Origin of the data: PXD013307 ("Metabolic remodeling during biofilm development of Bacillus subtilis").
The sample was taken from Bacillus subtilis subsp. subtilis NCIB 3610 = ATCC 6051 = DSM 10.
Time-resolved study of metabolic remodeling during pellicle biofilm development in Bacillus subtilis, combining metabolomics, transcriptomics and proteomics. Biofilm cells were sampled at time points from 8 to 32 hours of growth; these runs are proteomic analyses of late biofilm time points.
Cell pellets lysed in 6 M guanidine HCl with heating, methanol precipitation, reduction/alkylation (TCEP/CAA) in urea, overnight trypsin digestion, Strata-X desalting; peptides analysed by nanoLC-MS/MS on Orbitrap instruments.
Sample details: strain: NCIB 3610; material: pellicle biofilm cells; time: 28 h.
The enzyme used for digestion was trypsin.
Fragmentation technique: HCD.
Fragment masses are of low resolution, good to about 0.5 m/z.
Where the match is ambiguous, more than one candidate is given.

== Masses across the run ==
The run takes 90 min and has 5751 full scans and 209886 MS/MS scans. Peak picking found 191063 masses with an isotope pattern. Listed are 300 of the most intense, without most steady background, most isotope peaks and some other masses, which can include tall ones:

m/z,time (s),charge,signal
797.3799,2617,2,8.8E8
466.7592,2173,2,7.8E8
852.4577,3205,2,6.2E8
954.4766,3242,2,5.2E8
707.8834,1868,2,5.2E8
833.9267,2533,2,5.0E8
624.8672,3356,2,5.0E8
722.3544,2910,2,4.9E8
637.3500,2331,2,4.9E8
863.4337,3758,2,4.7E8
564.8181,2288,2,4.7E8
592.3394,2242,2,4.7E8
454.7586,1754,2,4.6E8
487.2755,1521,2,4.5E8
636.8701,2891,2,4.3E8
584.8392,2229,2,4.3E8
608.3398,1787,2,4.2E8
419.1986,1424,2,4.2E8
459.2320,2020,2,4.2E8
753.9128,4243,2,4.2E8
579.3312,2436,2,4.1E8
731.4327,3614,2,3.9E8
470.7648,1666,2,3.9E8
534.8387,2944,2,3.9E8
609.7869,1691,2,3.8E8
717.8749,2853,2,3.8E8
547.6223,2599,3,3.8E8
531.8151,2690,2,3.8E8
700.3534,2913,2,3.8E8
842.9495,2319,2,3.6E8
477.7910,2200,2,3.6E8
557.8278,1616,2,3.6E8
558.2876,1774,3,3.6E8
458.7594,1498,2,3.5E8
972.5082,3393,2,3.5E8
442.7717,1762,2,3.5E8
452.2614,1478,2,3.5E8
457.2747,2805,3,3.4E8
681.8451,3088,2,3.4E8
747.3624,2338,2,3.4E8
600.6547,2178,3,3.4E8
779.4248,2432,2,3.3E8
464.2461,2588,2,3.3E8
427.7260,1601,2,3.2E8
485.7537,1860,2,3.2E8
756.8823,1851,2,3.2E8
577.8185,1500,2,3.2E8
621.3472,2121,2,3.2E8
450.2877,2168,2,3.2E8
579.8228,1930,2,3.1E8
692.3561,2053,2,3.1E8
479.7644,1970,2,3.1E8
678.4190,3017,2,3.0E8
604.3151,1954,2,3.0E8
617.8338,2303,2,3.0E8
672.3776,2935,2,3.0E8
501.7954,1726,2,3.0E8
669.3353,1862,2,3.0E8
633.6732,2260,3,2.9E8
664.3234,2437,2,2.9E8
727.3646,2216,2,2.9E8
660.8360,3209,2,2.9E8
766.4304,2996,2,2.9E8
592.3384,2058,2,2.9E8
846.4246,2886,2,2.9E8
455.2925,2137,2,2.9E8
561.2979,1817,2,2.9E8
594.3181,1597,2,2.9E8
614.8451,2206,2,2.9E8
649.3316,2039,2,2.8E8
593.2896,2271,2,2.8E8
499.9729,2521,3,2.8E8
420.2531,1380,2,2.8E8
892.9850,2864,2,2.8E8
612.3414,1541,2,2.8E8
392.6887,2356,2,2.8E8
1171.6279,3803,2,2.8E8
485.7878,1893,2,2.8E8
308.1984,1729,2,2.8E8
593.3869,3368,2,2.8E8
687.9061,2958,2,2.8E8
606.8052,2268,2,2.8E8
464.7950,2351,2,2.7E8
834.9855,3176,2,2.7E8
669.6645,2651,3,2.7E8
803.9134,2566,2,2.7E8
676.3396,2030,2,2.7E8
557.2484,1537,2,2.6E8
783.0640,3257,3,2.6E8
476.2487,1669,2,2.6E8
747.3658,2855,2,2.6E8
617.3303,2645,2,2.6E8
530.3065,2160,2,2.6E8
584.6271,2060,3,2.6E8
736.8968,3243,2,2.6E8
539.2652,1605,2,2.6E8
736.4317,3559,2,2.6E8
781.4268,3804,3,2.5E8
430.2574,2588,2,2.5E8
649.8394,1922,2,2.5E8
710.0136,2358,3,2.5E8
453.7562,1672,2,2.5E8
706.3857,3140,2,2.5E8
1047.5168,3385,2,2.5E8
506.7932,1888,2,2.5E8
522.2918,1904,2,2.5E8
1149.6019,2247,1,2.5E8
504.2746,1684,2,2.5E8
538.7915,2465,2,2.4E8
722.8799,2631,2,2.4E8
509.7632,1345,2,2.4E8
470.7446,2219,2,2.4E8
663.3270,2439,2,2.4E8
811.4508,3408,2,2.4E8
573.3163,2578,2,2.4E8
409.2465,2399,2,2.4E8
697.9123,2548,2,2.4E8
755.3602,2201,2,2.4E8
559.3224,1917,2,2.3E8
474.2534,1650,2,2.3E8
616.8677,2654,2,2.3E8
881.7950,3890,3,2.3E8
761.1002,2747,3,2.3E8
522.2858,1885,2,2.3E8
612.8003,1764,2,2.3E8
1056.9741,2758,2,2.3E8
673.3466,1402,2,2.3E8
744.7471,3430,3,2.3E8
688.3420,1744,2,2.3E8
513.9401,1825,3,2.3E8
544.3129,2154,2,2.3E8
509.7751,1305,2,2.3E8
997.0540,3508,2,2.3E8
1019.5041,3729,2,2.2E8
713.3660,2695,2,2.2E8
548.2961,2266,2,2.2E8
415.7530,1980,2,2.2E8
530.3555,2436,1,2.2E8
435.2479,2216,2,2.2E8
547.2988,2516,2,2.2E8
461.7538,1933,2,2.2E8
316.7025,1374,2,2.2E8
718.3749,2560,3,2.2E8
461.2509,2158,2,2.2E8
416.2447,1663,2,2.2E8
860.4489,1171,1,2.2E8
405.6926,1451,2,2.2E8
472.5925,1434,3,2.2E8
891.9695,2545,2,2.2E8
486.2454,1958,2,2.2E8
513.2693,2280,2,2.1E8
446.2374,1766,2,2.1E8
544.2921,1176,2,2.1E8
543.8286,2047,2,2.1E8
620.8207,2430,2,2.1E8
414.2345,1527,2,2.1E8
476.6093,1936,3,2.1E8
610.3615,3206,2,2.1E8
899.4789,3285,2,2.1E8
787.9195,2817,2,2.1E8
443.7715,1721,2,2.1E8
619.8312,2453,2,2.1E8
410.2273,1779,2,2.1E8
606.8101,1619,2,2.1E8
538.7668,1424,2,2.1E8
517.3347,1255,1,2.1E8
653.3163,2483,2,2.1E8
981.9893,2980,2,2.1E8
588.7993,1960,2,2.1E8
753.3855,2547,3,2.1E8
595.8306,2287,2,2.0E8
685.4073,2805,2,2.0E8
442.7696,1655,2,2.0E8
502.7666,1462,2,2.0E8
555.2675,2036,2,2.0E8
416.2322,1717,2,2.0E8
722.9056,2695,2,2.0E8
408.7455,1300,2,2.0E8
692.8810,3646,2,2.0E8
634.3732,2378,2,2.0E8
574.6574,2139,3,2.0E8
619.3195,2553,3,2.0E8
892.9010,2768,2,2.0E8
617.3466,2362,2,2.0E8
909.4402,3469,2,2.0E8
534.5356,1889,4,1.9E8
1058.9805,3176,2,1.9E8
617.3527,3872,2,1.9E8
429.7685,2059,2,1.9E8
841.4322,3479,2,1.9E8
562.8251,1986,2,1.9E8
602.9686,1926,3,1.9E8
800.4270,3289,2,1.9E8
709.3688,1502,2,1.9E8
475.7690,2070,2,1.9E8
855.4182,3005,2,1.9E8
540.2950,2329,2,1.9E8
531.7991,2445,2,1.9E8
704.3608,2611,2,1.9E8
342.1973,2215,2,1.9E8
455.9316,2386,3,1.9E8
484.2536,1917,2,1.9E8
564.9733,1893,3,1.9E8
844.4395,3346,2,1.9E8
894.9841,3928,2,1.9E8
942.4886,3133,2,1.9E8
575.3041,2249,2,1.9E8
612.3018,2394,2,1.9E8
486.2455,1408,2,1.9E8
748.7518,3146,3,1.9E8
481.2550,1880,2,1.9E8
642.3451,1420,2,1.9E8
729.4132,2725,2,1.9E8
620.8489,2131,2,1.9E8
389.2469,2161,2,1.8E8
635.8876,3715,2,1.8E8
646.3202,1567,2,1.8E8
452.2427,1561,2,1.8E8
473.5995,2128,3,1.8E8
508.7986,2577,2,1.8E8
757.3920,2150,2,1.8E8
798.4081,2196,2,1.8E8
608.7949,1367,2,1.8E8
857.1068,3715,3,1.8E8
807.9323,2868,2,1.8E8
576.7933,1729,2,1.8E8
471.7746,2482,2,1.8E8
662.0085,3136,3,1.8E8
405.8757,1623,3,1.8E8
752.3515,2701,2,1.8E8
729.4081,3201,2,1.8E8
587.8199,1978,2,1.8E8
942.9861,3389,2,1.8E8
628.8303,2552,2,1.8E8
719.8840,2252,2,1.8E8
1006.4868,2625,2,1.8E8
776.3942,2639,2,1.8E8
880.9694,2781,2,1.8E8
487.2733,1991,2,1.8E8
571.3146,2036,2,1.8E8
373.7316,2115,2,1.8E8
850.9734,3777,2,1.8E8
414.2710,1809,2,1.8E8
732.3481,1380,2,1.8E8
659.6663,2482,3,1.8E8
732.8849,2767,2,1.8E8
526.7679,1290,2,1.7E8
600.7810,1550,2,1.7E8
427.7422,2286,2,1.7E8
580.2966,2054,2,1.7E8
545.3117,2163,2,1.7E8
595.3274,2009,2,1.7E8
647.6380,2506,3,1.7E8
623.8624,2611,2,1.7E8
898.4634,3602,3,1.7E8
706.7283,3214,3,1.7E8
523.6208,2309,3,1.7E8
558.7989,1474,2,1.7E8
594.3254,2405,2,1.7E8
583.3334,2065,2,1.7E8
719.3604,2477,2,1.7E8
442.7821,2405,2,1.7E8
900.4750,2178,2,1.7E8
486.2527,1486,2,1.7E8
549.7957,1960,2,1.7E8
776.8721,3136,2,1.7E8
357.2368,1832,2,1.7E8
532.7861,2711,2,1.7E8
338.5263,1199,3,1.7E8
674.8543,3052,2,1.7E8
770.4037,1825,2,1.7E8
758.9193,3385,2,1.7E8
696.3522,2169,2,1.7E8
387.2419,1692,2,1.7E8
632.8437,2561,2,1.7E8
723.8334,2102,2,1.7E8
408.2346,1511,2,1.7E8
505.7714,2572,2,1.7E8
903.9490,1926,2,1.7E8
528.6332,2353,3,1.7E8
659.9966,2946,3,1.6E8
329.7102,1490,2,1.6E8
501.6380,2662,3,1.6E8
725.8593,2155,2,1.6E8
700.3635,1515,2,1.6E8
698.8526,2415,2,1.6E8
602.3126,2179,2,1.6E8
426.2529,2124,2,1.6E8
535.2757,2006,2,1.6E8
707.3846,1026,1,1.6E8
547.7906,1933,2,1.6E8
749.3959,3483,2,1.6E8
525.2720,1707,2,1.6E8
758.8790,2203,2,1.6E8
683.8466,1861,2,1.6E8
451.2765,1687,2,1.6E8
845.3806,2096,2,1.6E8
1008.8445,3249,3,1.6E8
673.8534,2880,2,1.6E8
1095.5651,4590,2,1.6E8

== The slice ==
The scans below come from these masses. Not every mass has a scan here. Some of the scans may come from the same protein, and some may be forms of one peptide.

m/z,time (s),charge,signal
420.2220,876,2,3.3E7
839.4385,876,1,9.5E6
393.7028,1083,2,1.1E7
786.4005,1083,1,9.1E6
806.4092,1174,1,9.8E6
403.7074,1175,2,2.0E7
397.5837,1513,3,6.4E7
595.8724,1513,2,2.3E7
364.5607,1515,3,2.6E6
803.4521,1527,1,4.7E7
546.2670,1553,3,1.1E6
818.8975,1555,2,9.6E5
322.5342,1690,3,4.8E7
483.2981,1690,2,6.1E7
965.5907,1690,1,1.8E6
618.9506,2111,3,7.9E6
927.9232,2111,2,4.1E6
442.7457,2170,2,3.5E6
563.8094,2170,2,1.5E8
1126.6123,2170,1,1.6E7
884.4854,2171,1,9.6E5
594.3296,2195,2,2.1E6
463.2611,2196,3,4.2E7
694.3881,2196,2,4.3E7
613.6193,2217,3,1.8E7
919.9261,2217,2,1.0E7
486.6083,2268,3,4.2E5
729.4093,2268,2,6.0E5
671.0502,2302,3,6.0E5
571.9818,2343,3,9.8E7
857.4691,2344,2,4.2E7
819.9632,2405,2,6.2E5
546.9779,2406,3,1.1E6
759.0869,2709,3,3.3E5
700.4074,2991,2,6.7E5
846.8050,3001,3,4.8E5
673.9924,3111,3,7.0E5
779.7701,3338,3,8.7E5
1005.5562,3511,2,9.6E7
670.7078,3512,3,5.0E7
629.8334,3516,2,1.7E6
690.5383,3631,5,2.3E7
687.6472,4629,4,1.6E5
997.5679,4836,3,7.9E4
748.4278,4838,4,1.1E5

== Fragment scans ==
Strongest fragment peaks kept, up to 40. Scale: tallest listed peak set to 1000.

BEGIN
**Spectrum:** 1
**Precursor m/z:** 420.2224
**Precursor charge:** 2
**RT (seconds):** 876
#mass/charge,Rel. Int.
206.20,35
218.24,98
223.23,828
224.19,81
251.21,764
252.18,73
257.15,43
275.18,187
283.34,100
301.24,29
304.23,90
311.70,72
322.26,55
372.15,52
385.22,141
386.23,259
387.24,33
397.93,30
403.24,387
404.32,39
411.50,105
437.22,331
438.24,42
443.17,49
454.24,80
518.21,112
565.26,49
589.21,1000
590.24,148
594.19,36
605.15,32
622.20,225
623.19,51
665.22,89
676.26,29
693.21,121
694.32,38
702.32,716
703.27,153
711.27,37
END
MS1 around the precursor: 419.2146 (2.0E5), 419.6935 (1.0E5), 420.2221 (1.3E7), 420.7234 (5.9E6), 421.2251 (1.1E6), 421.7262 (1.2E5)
Identified fragments: y2 +AK at 218.24, y3 +G at 275.18, y4 +Q at 403.24, y5 +D at 518.21, y6 +A at 589.21, y7 +L at 702.32, b2 +HL at 251.21, b3 +A at 322.26, b4 +D at 437.22, b5 +Q at 565.26, b5^2 at 283.34, b6 +G at 622.20, b7 +A at 693.21, y3-18 at 257.15, y4-17 at 386.23, b3-18 at 304.23, b6-17 at 605.15, b7-17 at 676.26, a2 at 223.23, prec-18^2 at 411.50, y4-17 13C at 387.24, y4 13C at 404.32, b4 13C at 438.24, y6 13C at 590.24, b6 13C at 623.19, b7 13C at 694.32, y7 13C at 703.27
Possible peptides:
  HLADQGAK	99%

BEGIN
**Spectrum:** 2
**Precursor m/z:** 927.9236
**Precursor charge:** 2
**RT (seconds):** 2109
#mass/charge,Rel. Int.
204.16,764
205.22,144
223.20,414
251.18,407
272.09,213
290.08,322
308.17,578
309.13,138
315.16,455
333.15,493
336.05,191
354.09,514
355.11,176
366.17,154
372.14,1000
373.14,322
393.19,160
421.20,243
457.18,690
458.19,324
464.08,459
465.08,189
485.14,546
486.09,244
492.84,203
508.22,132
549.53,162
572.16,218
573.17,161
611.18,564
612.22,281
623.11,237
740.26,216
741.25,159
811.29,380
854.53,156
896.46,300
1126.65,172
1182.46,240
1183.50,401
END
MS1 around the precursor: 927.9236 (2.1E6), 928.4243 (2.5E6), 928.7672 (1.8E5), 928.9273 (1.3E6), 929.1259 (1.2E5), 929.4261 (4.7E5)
Identified fragments: y2 +GK at 204.16, y3 +E at 333.15, y4 +M at 464.08, y5 +F at 611.18, y6 +E at 740.26, y12 at 1182.46, y16^2 at 811.29, y17^2 +S at 854.53, b3 +M[+15.9949]SH at 372.14, b4 +I at 485.14, b5 +S at 572.16, b3-18 at 354.09, a4 at 457.18, b3-18 13C at 355.11, b3 13C at 373.14, y4 13C at 465.08, y5 13C at 612.22
Possible peptides:
  M[+15.9949]SHISTGGGASLEFMEGK	99%

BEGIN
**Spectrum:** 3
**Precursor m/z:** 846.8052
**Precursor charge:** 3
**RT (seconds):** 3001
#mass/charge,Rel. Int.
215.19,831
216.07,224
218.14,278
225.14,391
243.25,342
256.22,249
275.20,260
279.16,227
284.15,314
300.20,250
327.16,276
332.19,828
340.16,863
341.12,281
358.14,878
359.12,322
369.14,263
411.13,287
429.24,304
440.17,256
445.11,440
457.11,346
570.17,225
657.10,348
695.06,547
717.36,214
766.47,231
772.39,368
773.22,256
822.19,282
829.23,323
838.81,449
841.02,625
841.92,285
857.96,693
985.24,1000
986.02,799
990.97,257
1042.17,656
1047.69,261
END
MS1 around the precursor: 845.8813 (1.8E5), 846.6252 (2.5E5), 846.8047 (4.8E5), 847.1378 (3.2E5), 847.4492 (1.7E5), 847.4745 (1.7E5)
Identified fragments: y2 +AK at 218.14, y3 +G at 275.20, y4 +G at 332.19, y5 +I at 445.11, y15^2 at 772.39, y16^2 +V at 822.19, y17^2 +A at 857.96, y19^2 +GK[+70.0419] at 985.24, y19^3 at 657.10, y20^3 +L at 695.06, y22^3 +DV at 766.47, b2 +EL at 243.25, b3 +D at 358.14, b4 +V at 457.11, b5 +L at 570.17, b18^2 at 990.97, b19^2 +I at 1047.69, b2-18 at 225.14, b3-18 at 340.16, a2 at 215.19, prec-18^3 at 841.02
Possible peptides:
  ELDVLGK[+70.0419]AVSNPDRPFTAIIGGAK	90%

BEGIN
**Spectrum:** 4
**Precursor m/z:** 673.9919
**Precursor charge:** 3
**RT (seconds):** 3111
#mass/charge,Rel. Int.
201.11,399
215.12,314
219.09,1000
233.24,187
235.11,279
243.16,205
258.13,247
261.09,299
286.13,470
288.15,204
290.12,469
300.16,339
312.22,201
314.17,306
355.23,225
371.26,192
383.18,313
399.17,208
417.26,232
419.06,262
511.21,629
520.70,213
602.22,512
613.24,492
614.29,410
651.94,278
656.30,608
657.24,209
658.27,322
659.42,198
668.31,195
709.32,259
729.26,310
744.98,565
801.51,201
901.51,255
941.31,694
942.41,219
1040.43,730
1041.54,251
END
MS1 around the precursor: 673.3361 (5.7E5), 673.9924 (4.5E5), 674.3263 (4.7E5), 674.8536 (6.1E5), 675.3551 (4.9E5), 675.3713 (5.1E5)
Identified fragments: y2 +HR at 312.22, y3 +A at 383.18, y5 +GA at 511.21, y6 +F at 658.27, y7 +A at 729.26, y9 +N[-17.0265]D at 941.31, y10 +V at 1040.43, y10^2 at 520.70, y11^2 +Y at 602.22, y12^2 +V at 651.94, y13^2 +D at 709.32, y14^2 +A at 744.98, y15^2 +L at 801.51, y17^2 +AE at 901.51, b2 +AF at 219.09, b3 +A at 290.12, b4 +E at 419.06, prec-18^3 at 668.31, y9 13C at 942.41, y10 13C at 1041.54
Possible peptides:
  AFAELADVYVN[-17.0265]DAFGAAHR	70%
  something unlisted	30%

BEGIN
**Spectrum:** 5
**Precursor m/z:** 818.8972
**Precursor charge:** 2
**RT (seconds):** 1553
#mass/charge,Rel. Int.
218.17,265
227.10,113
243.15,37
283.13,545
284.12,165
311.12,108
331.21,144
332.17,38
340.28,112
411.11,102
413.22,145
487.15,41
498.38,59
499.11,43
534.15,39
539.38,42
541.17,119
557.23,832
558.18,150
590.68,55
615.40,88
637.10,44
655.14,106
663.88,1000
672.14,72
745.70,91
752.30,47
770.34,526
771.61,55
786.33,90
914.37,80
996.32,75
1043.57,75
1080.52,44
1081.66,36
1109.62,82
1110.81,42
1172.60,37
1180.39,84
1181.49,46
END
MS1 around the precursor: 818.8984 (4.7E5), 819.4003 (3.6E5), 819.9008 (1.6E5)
Identified fragments: y2 +AK at 218.17, y3 +L at 331.21, y5 +PE at 557.23, y6 +D at 672.14, y7 +N at 786.33, y8 +K at 914.37, y9 +E at 1043.57, y10 +E at 1172.60, y11^2 +G at 615.40, y12^2 +P at 663.88, b2 +FY at 311.12, b9 at 1080.52, y5-18 at 539.38, a2 at 283.13, y6-17 or y12-18^2 at 655.14, y13^2 or b13^2 at 745.70, y5 13C at 558.18, b9 13C at 1081.66
Possible peptides:
  FYPGEEKNDPELAK	99%

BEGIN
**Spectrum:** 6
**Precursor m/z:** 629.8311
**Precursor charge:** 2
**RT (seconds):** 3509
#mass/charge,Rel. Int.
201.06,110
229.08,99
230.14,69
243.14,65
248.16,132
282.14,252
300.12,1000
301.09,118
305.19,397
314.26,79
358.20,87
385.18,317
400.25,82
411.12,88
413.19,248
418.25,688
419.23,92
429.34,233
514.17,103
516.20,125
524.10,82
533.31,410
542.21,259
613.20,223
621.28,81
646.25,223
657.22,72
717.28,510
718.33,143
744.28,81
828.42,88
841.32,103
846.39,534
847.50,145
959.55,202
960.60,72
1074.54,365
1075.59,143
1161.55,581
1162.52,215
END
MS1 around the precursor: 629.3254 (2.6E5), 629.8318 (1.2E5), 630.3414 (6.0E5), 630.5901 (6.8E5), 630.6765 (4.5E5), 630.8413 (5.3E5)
Identified fragments: y2 +TK at 248.16, y3 +G at 305.19, y4 +I at 418.25, y5 +D at 533.31, y6 +I at 646.25, y7 +A at 717.28, y8 +E at 846.39, y9 +L at 959.55, y10 +D at 1074.54, y11 +S at 1161.55, b3 +PSD at 300.12, b4 +L at 413.19, b5 +E at 542.21, b6 +A at 613.20, b8 +ID at 841.32, y4-18 at 400.25, y5-17 at 516.20, y8-18 at 828.42, b3-18 at 282.14, b5-18 at 524.10, a4 at 385.18, a5 at 514.17, y4 13C at 419.23, y7 13C at 718.33, y8 13C at 847.50, y9 13C at 960.60, y10 13C at 1075.59, y11 13C at 1162.52
Possible peptides:
  PSDLEAIDIGTK	99%

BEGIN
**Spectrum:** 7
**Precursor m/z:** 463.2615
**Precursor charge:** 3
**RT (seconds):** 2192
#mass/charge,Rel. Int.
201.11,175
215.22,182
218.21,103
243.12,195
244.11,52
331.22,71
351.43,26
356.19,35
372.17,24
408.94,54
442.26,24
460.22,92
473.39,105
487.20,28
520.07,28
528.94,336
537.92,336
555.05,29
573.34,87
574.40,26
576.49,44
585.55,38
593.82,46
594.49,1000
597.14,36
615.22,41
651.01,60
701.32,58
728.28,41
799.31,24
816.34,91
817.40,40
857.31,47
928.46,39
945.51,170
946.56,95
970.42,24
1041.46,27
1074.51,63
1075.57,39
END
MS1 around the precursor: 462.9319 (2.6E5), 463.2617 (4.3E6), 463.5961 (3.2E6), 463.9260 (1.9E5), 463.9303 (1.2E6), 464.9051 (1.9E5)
Identified fragments: y2 +AK at 218.21, y3 +L at 331.22, y4 +E at 460.22, y5 +I at 573.34, y6 +K at 701.32, y6^2 at 351.43, y7 +D at 816.34, y7^2 at 408.94, y8 +E at 945.51, y8^2 at 473.39, y9 +E at 1074.51, y9^2 at 537.92, y10^2 +L at 594.49, y11^2 +L at 651.01, b2 +SL at 201.11, b8 at 928.46, y4-18 at 442.26, y9-18^2 or b9^2 at 528.94, y5 13C at 574.40, y7 13C at 817.40, y8 13C at 946.56, y9 13C at 1075.57
Possible peptides:
  SLLEEDKIELAK	99%

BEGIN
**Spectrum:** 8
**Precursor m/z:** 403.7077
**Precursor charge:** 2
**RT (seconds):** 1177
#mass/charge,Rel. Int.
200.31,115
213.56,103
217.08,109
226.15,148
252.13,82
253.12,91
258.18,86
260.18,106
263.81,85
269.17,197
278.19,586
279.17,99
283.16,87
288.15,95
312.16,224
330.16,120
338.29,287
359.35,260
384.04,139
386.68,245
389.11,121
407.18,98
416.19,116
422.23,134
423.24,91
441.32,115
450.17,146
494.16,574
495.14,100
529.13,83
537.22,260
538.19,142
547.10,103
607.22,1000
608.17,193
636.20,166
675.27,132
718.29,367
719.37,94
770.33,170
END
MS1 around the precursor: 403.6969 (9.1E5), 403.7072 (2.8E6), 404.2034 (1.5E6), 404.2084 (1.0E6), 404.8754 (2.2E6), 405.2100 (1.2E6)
Identified fragments: y2 +MK at 278.19, y3 +E at 407.18, y4 +S at 494.16, y5 +I at 607.22, b5 at 529.13, y2-18 at 260.18, y6-17 at 718.29, y4 13C at 495.14, y5 13C at 608.17, y6-17 13C at 719.37
Possible peptides:
  AQISEMK	95%

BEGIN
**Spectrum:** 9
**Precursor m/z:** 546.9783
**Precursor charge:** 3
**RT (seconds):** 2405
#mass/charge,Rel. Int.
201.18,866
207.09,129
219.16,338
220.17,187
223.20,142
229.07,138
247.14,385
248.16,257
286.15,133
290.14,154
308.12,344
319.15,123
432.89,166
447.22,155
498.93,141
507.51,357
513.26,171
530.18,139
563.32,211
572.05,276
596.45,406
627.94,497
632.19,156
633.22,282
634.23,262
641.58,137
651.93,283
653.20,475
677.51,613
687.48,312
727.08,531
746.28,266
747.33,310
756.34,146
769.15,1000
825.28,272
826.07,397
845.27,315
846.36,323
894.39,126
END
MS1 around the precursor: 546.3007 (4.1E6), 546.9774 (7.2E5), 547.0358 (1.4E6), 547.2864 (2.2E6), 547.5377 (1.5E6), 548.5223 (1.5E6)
Identified fragments: y9^2 at 498.93, y10^2 +E at 563.32, y11^2 +E at 627.94, y12^2 +V at 677.51, y13^2 +V at 727.08, b3 +GEV at 286.15, b7 at 756.34, y2-17 at 229.07, b8-18 at 894.39, y5 or b9^2 at 513.26
Possible peptides:
  GEVVEELRLTPVAAR	99%

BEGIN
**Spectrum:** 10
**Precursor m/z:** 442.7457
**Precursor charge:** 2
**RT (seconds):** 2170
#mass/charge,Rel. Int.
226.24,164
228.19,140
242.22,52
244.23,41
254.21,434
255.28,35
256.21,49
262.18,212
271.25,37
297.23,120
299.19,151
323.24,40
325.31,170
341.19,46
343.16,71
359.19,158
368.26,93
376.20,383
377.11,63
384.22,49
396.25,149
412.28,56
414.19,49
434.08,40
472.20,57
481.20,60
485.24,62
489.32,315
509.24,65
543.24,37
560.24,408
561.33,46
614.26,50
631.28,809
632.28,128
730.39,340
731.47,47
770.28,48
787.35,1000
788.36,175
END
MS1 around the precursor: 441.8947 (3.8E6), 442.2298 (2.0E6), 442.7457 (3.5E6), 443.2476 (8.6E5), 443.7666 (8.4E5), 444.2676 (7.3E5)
Identified fragments: y2 +DK at 262.18, y3 +N at 376.20, y4 +L at 489.32, y5 +A at 560.24, y6 +A at 631.28, y7 +V at 730.39, y8 +G at 787.35, b3 +PGV at 254.21, b4 +A at 325.31, b5 +A at 396.25, b6 +L at 509.24, y2-18 at 244.23, y3-17 at 359.19, y4-17 at 472.20, y5-17 at 543.24, y6-17 at 614.26, a3 at 226.24, a4 at 297.23, a5 at 368.26, y3 13C at 377.11, y5 13C at 561.33, y6 13C at 632.28, y7 13C at 731.47, y8 13C at 788.36
Possible peptides:
  PGVAALNDK	99%

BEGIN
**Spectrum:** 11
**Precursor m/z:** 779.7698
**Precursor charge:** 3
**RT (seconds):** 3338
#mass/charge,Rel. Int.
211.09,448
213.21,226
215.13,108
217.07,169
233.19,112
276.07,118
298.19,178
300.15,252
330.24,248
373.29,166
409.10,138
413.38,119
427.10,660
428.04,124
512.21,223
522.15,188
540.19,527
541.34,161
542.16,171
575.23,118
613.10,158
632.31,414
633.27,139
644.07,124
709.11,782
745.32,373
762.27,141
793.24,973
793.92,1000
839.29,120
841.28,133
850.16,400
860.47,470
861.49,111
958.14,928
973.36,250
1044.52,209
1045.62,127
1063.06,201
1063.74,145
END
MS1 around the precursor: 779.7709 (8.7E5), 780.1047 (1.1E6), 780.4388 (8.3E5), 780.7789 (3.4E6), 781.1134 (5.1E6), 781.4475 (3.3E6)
Identified fragments: y2 +TR at 276.07, y4 +TK[+70.0419] at 575.23, y5 +G at 632.31, y6 +I at 745.32, y6^2 at 373.29, y7 +D at 860.47, y8 +I at 973.36, y9 +A at 1044.52, y11^2 +LE at 644.07, y14^2 +PSD at 793.92, y15^2 +I at 850.16, y17^2 +SE at 958.14, y19^2 +PI at 1063.06, y19^3 at 709.11, b2 +IV at 213.21, y5 13C at 633.27, y7 13C at 861.49, y9 13C at 1045.62
Possible peptides:
  IVPISEIPSDLEAIDIGTK[+70.0419]TR	35%
  something unlisted	65%

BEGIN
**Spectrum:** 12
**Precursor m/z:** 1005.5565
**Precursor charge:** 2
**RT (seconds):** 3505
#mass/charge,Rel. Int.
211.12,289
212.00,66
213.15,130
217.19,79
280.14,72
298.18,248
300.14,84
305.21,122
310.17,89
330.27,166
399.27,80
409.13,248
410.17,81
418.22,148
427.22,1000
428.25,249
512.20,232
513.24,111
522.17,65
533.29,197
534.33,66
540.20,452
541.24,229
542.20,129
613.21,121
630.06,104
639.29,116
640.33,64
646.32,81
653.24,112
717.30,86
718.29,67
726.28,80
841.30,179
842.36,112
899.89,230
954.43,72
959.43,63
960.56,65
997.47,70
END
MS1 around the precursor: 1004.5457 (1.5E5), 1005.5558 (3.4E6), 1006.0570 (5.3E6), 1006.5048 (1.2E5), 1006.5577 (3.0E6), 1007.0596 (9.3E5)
Relative to scan 6, this peptide measures about 751.45 Da heavier. Shared peaks include that scan's y3, y4, y5, y6, y7 and y9.
Identified fragments: y3 +GTK at 305.21, y4 +I at 418.22, y5 +D at 533.29, y6 +I at 646.32, y7 +A at 717.30, y9 +LE at 959.43, y12^2 +PSD at 630.06, y17^2 at 899.89, b2 +IV at 213.15, b3 +P at 310.17, b6 +ISE at 639.29, y5 13C at 534.33, b6 13C at 640.33
Possible peptides:
  IVPISEIPSDLEAIDIGTK	99%

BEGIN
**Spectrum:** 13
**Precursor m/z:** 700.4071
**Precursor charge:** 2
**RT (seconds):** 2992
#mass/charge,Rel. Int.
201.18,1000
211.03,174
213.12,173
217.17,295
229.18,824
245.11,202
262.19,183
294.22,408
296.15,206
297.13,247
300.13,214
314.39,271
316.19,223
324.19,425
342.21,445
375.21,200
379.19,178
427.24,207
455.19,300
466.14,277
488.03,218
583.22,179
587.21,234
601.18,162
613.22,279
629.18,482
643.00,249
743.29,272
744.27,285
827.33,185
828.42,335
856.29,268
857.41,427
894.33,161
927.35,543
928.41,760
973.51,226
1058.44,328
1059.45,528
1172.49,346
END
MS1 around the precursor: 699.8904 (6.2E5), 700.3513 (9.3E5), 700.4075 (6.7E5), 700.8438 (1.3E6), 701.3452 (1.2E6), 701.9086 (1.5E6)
Identified fragments: y2 +DK at 262.19, y3 +L at 375.21, y9 at 973.51, y11^2 +K[+70.0419]I at 643.00, b2 +DK[+70.0419] at 314.39, b3 +I at 427.24, b5 +GV at 583.22, y2-17 at 245.11, b2-18 at 296.15, b2-17 at 297.13, b4-18 at 466.14
Possible peptides:
  DK[+70.0419]IGVIESLLDK	90%

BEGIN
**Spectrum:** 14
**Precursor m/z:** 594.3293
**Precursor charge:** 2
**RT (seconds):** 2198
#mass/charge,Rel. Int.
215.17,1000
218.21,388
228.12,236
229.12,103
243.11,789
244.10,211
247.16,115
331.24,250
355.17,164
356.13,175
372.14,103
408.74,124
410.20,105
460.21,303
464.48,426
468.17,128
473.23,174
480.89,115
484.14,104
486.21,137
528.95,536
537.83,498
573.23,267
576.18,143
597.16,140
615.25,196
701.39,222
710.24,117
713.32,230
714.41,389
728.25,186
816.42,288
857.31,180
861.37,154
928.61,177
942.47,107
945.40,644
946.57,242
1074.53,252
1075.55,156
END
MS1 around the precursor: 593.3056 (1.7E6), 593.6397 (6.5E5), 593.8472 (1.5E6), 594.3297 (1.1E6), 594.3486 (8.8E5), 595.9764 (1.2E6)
Compared with scan 7, the neutral mass is about 200.12 Da lighter. The two peak together, so the shorter may have broken off the longer in the ion source. The peaks in common include scan 7's y5, y6, y7, y7^2, y8, y8^2, y9 and y9^2. Moved by the same mass: scan 7's b8 to 728.25 (b6 here).
Identified fragments: y2 +AK at 218.21, y3 +L at 331.24, y4 +E at 460.21, y5 +I at 573.23, y6 +K at 701.39, y7 +D at 816.42, y7^2 at 408.74, y8 +E at 945.40, y8^2 at 473.23, y9 +E at 1074.53, y9^2 at 537.83, b2 +LE at 243.11, b3 +E at 372.14, b5 +DK at 615.25, b6 +I at 728.25, b7 +E at 857.31, y9-18^2 at 528.95, b5-18 at 597.16, b6-18 at 710.24, a2 at 215.17, a8 at 942.47, y8 13C at 946.57, y9 13C at 1075.55
Possible peptides:
  LEEDKIELAK	99%

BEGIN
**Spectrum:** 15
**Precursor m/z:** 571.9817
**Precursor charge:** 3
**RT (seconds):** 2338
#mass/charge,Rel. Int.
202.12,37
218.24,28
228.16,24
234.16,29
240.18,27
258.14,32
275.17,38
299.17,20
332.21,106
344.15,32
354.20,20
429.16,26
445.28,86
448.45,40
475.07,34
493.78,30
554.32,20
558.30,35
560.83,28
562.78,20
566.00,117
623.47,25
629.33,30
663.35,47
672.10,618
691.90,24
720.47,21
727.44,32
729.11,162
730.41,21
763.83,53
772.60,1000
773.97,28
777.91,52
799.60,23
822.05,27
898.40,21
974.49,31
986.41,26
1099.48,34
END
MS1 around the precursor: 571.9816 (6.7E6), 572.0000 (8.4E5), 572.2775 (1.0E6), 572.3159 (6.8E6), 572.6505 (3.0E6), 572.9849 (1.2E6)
Relative to scan 3, this peptide measures about 824.47 Da lighter. Recurring here: that scan's y2, y3, y4, y5, y15^2 and y16^2.
Identified fragments: y2 +AK at 218.24, y3 +G at 275.17, y4 +G at 332.21, y5 +I at 445.28, y6 +I at 558.30, y7 +A at 629.33, y8 +T at 730.41, y10 +PF at 974.49, y12^2 +DR at 623.47, y13^2 +P at 672.10, y14^2 +N at 729.11, y15^2 +S at 772.60, y16^2 +V at 822.05, b13^2 at 691.90, b3-18 at 240.18, b4-18 at 354.20, a4 at 344.15
Possible peptides:
  AVSNPDRPFTAIIGGAK	99%

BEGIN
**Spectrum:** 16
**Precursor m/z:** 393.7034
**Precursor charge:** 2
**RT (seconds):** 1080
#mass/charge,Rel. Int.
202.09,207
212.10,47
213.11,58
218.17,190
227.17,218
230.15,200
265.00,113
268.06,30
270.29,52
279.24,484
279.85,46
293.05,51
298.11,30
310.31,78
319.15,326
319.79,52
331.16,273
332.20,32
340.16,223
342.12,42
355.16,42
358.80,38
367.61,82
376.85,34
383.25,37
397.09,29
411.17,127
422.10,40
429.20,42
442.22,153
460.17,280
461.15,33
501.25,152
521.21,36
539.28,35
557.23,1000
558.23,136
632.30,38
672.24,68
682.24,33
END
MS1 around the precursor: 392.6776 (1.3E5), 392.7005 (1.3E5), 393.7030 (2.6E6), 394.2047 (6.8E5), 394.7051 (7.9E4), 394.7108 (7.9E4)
Relative to scan 5, the neutral mass is about 850.39 Da lighter. Recurring here: that scan's y2, y3, y5 and y6. Shifted by that mass: scan 5's b9 to 230.15 (b2 here).
Identified fragments: y2 +AK at 218.17, y3 +L at 331.16, y4 +E at 460.17, y5 +P at 557.23, y5^2 at 279.24, y6 +D at 672.24, b2 +ND at 230.15, y4-18 at 442.22, y5-18 at 539.28, b2-18 at 212.10, b2-17 at 213.11, a2 at 202.09, y4 13C at 461.15, y5 13C at 558.23
Possible peptides:
  NDPELAK	99%

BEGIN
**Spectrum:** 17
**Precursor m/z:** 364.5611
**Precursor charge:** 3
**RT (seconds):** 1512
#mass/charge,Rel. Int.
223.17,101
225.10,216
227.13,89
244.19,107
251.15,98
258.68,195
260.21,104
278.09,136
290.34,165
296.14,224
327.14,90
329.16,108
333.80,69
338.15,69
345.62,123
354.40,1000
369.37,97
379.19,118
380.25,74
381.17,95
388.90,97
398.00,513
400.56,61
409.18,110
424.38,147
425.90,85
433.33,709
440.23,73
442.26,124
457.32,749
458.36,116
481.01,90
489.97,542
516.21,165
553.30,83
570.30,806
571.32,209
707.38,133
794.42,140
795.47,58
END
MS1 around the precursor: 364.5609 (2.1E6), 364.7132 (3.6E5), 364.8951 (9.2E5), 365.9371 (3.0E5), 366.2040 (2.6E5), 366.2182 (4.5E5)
Identified fragments: y2 +PK at 244.19, y4 +GR at 457.32, y5 +L at 570.30, y6 +H at 707.38, y6^2 at 354.40, y7 +S at 794.42, y7^2 at 398.00, y8^2 +A at 433.33, y9^2 +L at 489.97, y9^3 at 327.14, b2 +LL at 227.13, y4-17 at 440.23, y5-17 at 553.30, y4 13C at 458.36, y5 13C at 571.32, y7 13C at 795.47
Possible peptides:
  LLASHLGRPK	99%

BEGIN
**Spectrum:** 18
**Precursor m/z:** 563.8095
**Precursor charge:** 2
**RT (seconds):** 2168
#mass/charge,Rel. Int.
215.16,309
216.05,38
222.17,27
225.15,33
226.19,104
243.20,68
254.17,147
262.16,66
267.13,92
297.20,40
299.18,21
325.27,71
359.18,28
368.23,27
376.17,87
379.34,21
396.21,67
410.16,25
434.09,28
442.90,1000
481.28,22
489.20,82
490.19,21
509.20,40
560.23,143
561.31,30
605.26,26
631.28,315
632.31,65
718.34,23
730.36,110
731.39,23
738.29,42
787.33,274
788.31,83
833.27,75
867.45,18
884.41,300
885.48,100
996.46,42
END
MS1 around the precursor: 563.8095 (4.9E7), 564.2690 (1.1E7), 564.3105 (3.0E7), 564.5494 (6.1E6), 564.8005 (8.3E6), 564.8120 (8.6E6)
Relative to scan 10, the neutral mass is about 242.13 Da heavier. The two peak together, so the shorter may have broken off the longer in the ion source. The peaks in common include that scan's y2, y3, y4, y5, y6, y7 and y8.
Identified fragments: y2 +DK at 262.16, y3 +N at 376.17, y4 +L at 489.20, y5 +A at 560.23, y6 +A at 631.28, y7 +V at 730.36, y8 +G at 787.33, y9 +P at 884.41, y9^2 at 442.90, b2 +EL at 243.20, y3-17 at 359.18, y9-17 at 867.45, b2-18 at 225.15, a2 at 215.16, y4 13C at 490.19, y5 13C at 561.31, y6 13C at 632.31, y7 13C at 731.39, y8 13C at 788.31, y9 13C at 885.48
Possible peptides:
  ELPGVAALNDK	99%

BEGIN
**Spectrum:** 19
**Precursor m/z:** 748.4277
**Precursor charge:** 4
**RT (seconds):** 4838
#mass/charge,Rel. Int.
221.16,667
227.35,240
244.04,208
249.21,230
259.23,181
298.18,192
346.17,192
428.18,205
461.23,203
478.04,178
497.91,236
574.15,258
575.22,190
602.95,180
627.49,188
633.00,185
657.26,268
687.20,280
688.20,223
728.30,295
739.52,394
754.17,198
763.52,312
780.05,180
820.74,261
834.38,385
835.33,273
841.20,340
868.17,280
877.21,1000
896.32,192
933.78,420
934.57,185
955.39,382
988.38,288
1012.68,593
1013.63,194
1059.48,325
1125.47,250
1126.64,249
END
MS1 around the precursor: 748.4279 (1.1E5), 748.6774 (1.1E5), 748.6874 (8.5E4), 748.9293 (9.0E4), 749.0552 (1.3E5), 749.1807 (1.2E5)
Identified fragments: y5 at 657.26, y6 +A at 728.30, y7 +L at 841.20, y9 +GG at 955.39, y11 +IG at 1125.47, b2 +DK at 244.04, b14^2 at 763.52, b16^2 +NL at 877.21, b17^2 +I at 933.78, b9^2 or y9^2 at 478.04, b15^2 or y23-18^3 at 820.74
Possible peptides:
  DKIGVIESLLDKVDNLIIGGGLAYTFVK	90%

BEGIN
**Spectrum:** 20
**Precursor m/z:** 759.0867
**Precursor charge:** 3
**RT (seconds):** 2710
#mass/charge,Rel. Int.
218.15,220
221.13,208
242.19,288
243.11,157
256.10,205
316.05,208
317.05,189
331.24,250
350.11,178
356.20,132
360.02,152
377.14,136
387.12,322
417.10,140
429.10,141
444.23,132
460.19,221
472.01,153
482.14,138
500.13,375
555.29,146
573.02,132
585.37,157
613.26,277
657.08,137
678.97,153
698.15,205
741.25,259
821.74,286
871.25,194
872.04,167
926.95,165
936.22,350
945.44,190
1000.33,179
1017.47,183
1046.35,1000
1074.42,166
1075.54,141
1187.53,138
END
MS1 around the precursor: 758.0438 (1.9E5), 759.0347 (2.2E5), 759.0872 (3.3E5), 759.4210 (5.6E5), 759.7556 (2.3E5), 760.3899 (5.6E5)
Relative to scan 7, the neutral mass is about 887.48 Da heavier. Shared peaks include scan 7's y2, y3, y4, y8 and y9.
Identified fragments: y2 +AK at 218.15, y3 +L at 331.24, y4 +E at 460.19, y8 at 945.44, y9 +E at 1074.42, y10 +L at 1187.53, y16^2 at 936.22, y17^2 +Y at 1017.47, y17^3 at 678.97, y18^2 +G at 1046.35, b3 +ALG at 242.19, y5-18 at 555.29, y10-18^2 at 585.37, y16-18^2 at 926.95, b4-18 at 387.12, a4 at 377.14, y9 13C at 1075.54
Possible peptides:
  ALGYEVGK[+70.0419]SLLEEDKIELAK	80%
  something unlisted	20%

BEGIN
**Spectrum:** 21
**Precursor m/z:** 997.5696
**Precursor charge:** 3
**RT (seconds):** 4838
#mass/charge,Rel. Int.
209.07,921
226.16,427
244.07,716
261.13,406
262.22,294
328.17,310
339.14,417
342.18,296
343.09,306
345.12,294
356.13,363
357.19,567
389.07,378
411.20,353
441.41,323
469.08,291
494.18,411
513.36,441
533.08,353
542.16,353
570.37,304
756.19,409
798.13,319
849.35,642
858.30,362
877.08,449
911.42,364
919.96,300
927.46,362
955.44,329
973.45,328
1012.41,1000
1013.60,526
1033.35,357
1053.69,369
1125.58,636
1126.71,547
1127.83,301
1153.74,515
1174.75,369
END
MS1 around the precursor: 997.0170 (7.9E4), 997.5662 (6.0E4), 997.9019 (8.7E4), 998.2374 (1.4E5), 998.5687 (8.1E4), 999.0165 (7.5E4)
Same neutral mass as scan 19, in a different charge state and at about the same time. Shared peaks include scan 19's b2, b16^2, y9 and y11.
Identified fragments: y4 at 494.18, y9 at 955.44, y10 +G at 1012.41, y11 +I at 1125.58, b2 +DK at 244.07, b3 +I at 357.19, b5 +GV at 513.36, b16^2 at 877.08, b3-18 at 339.14, b9-18^2 or y9-18^2 at 469.08, y10 13C at 1013.60, y11 13C at 1126.71
Possible peptides:
  DKIGVIESLLDKVDNLIIGGGLAYTFVK	90%

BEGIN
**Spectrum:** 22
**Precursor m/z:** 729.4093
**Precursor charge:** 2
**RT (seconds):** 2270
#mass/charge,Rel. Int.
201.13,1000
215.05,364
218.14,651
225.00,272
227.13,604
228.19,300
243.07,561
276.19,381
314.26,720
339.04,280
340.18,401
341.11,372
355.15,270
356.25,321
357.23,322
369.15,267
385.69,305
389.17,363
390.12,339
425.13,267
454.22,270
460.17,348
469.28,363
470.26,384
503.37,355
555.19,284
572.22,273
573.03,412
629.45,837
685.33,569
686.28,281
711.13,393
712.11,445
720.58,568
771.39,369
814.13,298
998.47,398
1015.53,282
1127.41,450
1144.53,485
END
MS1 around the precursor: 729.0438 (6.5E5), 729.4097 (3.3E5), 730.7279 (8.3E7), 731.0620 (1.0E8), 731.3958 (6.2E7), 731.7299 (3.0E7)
Against scan 7, the neutral mass is about 70.04 Da heavier. Recurring here: that scan's b2, y2 and y4. Shifted by that mass, divided by the ion's charge: that scan's b8 to 998.47, y6 to 771.39, y8 to 1015.53, y9 to 1144.53, y10^2 to 629.45.
Identified fragments: y2 +AK at 218.14, y4 +EL at 460.17, y6 +K[+70.0419]I at 771.39, y8 +ED at 1015.53, y9 +E at 1144.53, y10^2 +L at 629.45, b2 +SL at 201.13, b3 +L at 314.26, b5 +EE at 572.22, b8 +DK[+70.0419]I at 998.47, b9 +E at 1127.41, b4-18 at 425.13, y9^2 or y5 at 573.03, prec-18^2 at 720.58
Possible peptides:
  SLLEEDK[+70.0419]IELAK	90%

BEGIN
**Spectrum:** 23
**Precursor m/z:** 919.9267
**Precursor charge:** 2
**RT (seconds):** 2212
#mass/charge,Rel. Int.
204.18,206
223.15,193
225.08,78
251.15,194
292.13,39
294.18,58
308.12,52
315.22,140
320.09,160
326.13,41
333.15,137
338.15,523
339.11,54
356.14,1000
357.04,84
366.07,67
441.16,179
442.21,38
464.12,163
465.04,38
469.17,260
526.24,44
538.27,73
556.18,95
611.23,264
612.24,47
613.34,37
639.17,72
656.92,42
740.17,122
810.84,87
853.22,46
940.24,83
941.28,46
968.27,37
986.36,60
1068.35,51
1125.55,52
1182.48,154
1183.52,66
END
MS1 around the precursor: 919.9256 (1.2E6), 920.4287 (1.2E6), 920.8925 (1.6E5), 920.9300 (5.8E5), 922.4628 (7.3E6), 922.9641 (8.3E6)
Relative to scan 2, the neutral mass is about 15.99 Da lighter. Recurring here: that scan's y2, y3, y4, y5, y6, y12 and y16^2. Shifted by that mass: scan 2's b3 to 356.14, b4 to 469.17, b5 to 556.18.
Identified fragments: y2 +GK at 204.18, y3 +E at 333.15, y4 +M at 464.12, y5 +F at 611.23, y6 +E at 740.17, y7 +L at 853.22, y8 +S at 940.24, y10 +GA at 1068.35, y11 +G at 1125.55, y12 +G at 1182.48, y16^2 at 810.84, b3 +MSH at 356.14, b4 +I at 469.17, b5 +S at 556.18, b11 at 986.36, b3-18 at 338.15, b5-18 at 538.27, b6-18 at 639.17, b11-18 at 968.27, a4 at 441.16, b3 13C at 357.04, y4 13C at 465.04, y5 13C at 612.24, y8 13C at 941.28, y12 13C at 1183.52
Possible peptides:
  MSHISTGGGASLEFMEGK	99%

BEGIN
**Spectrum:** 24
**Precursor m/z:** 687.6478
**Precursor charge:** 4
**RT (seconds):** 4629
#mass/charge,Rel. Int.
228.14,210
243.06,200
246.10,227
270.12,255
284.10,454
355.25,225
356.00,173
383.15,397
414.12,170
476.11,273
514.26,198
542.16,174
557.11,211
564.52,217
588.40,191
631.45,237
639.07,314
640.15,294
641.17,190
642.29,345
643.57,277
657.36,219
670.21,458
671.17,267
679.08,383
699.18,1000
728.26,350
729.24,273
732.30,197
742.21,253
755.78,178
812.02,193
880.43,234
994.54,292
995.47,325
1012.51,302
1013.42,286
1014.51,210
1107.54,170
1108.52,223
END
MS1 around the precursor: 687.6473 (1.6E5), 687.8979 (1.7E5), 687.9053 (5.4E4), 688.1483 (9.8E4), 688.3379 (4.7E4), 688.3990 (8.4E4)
Compared with scan 19, the neutral mass is about 243.12 Da lighter. Recurring here: that scan's y5 and y6. Moved by the same mass, divided by the ion's charge: scan 19's b16^2 to 755.78 (b14^2 here), b17^2 to 812.02 (b15^2 here).
Identified fragments: y2 +VK at 246.10, y5 +YTF at 657.36, y6 +A at 728.26, y10 at 1012.51, b3 +IGV at 270.12, b4 +I at 383.15, b13^2 at 699.18, b14^2 +L at 755.78, b15^2 +I at 812.02, y2-18 at 228.14, y8-18 at 880.43, y10-18 at 994.54, y10-17 at 995.47, y11-18 at 1107.54, y11-17 at 1108.52, a4 at 355.25
Possible peptides:
  IGVIESLLDKVDNLIIGGGLAYTFVK	90%

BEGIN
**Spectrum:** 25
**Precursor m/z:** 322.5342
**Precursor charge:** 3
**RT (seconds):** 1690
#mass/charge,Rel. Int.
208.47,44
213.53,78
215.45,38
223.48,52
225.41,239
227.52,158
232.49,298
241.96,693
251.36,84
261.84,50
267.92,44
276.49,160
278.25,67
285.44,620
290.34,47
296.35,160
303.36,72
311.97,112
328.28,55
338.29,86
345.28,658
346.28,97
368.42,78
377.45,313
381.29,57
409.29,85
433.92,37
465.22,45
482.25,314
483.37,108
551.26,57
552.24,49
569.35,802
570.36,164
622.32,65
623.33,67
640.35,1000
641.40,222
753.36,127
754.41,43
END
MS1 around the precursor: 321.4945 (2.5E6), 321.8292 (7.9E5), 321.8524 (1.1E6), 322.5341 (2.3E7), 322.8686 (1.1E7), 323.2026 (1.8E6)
Identified fragments: y3 +LGR at 345.28, y4 +H at 482.25, y4^2 at 241.96, y5 +S at 569.35, y5^2 at 285.44, y6 +A at 640.35, y7 +L at 753.36, y7^2 at 377.45, y8^2 +L at 433.92, y3-17 at 328.28, y6-18 at 622.32, y6-17 at 623.33, y4 13C at 483.37, y5 13C at 570.36, y6 13C at 641.40, y7 13C at 754.41
Possible peptides:
  VLLASHLGR	99%

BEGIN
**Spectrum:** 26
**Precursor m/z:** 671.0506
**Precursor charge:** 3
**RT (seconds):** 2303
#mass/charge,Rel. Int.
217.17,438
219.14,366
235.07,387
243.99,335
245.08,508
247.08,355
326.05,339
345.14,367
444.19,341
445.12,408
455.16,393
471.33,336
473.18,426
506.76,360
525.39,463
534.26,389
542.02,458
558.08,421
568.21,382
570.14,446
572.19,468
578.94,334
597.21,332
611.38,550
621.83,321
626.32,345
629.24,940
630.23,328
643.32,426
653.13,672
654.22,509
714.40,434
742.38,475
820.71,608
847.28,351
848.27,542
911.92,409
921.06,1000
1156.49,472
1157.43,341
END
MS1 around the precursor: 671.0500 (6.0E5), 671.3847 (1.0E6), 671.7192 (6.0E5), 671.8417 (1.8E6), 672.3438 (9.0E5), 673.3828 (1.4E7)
Identified fragments: -
Possible peptides: unknown

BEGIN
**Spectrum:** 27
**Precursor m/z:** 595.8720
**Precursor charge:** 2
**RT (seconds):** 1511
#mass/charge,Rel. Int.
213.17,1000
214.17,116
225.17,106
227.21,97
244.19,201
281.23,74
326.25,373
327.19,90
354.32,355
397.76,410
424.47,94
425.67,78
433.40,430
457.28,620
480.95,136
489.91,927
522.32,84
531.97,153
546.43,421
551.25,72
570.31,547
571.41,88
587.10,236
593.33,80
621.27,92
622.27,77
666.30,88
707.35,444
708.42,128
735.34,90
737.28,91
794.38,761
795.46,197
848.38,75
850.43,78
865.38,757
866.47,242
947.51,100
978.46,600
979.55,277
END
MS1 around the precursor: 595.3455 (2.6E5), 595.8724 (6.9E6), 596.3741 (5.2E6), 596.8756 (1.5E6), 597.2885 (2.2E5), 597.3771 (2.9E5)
Against scan 17, the neutral mass is about 99.07 Da heavier. The two peak together, so the shorter may have broken off the longer in the ion source. The peaks in common include scan 17's y4, y5, y6, y6^2, y7, y7^2, y8^2 and y9^2. Shifted by that mass: that scan's b2 to 326.25 (b3 here).
Identified fragments: y2 +PK at 244.19, y4 +GR at 457.28, y5 +L at 570.31, y6 +H at 707.35, y6^2 at 354.32, y7 +S at 794.38, y7^2 at 397.76, y8 +A at 865.38, y8^2 at 433.40, y9 +L at 978.46, y9^2 at 489.91, y10^2 +L at 546.43, b2 +VL at 213.17, b3 +L at 326.25, b6 +ASH at 621.27, b9 +LGR at 947.51, y2-17 at 227.21, y8-17 at 848.38, y9-18^2 at 480.95, a6 at 593.33, prec-18^2 at 587.10, y5 13C at 571.41, y6 13C at 708.42, y7 13C at 795.46, y8 13C at 866.47, y9 13C at 979.55
Possible peptides:
  VLLASHLGRPK	99%

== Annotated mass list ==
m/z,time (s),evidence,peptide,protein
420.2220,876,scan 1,HLADQGAK,pgk
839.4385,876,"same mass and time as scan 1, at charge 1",HLADQGAK,pgk
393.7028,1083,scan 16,NDPELAK,pgk
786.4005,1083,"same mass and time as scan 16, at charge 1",NDPELAK,pgk
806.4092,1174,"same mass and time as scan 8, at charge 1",AQISEMK,pgk
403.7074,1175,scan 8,AQISEMK,pgk
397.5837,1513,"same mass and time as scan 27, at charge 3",VLLASHLGRPK,pgk
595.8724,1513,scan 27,VLLASHLGRPK,pgk
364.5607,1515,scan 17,LLASHLGRPK,pgk
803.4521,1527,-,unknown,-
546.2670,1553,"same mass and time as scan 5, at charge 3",FYPGEEKNDPELAK,pgk
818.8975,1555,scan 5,FYPGEEKNDPELAK,pgk
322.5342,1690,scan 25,VLLASHLGR,pgk
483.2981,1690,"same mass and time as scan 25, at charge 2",VLLASHLGR,pgk
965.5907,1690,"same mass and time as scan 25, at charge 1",VLLASHLGR,pgk
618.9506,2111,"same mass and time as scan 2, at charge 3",M[+15.9949]SHISTGGGASLEFMEGK,pgk
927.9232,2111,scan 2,M[+15.9949]SHISTGGGASLEFMEGK,pgk
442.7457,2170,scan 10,PGVAALNDK,pgk
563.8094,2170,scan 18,ELPGVAALNDK,pgk
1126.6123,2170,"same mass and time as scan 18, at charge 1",ELPGVAALNDK,pgk
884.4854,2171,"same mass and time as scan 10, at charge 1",PGVAALNDK,pgk
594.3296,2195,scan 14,LEEDKIELAK,pgk
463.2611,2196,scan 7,SLLEEDKIELAK,pgk
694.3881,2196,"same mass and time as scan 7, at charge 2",SLLEEDKIELAK,pgk
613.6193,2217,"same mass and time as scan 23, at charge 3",MSHISTGGGASLEFMEGK,pgk
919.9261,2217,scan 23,MSHISTGGGASLEFMEGK,pgk
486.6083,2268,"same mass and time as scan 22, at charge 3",SLLEEDK[+70.0419]IELAK,pgk
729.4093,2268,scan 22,SLLEEDK[+70.0419]IELAK,pgk
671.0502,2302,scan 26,unknown,-
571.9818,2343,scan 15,AVSNPDRPFTAIIGGAK,pgk
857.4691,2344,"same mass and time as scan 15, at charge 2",AVSNPDRPFTAIIGGAK,pgk
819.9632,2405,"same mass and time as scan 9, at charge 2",GEVVEELRLTPVAAR,pgk
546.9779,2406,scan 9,GEVVEELRLTPVAAR,pgk
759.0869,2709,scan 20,ALGYEVGK[+70.0419]SLLEEDKIELAK (uncertain),"pgk, if the peptide is right"
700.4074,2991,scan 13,DK[+70.0419]IGVIESLLDK,pgk
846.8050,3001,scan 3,ELDVLGK[+70.0419]AVSNPDRPFTAIIGGAK,pgk
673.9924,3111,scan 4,AFAELADVYVN[-17.0265]DAFGAAHR (uncertain),"pgk, if the peptide is right"
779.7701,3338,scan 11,IVPISEIPSDLEAIDIGTK[+70.0419]TR (only a guess),"pgk, if the peptide is right"
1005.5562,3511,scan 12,IVPISEIPSDLEAIDIGTK,pgk
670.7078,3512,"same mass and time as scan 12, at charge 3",IVPISEIPSDLEAIDIGTK,pgk
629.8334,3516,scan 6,PSDLEAIDIGTK,pgk
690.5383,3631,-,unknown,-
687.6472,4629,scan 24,IGVIESLLDKVDNLIIGGGLAYTFVK,pgk
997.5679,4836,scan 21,DKIGVIESLLDKVDNLIIGGGLAYTFVK,pgk
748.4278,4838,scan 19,DKIGVIESLLDKVDNLIIGGGLAYTFVK,pgk

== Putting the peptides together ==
- Scans 1, 2, 3, 5, 6, 7, 8, 9, 10, 12, 13, 14, 15, 16, 17, 18, 19, 21, 22, 23, 24, 25 and 27: 20 peptides of Phosphoglycerate kinase (pgk, P40924). These scans cover residues 46-79, 101-107, 119-132, 174-197, 200-227, 236-247, 280-298 and 366-394 of its 394 residues. Scans 4, 11 and 20 may belong here too.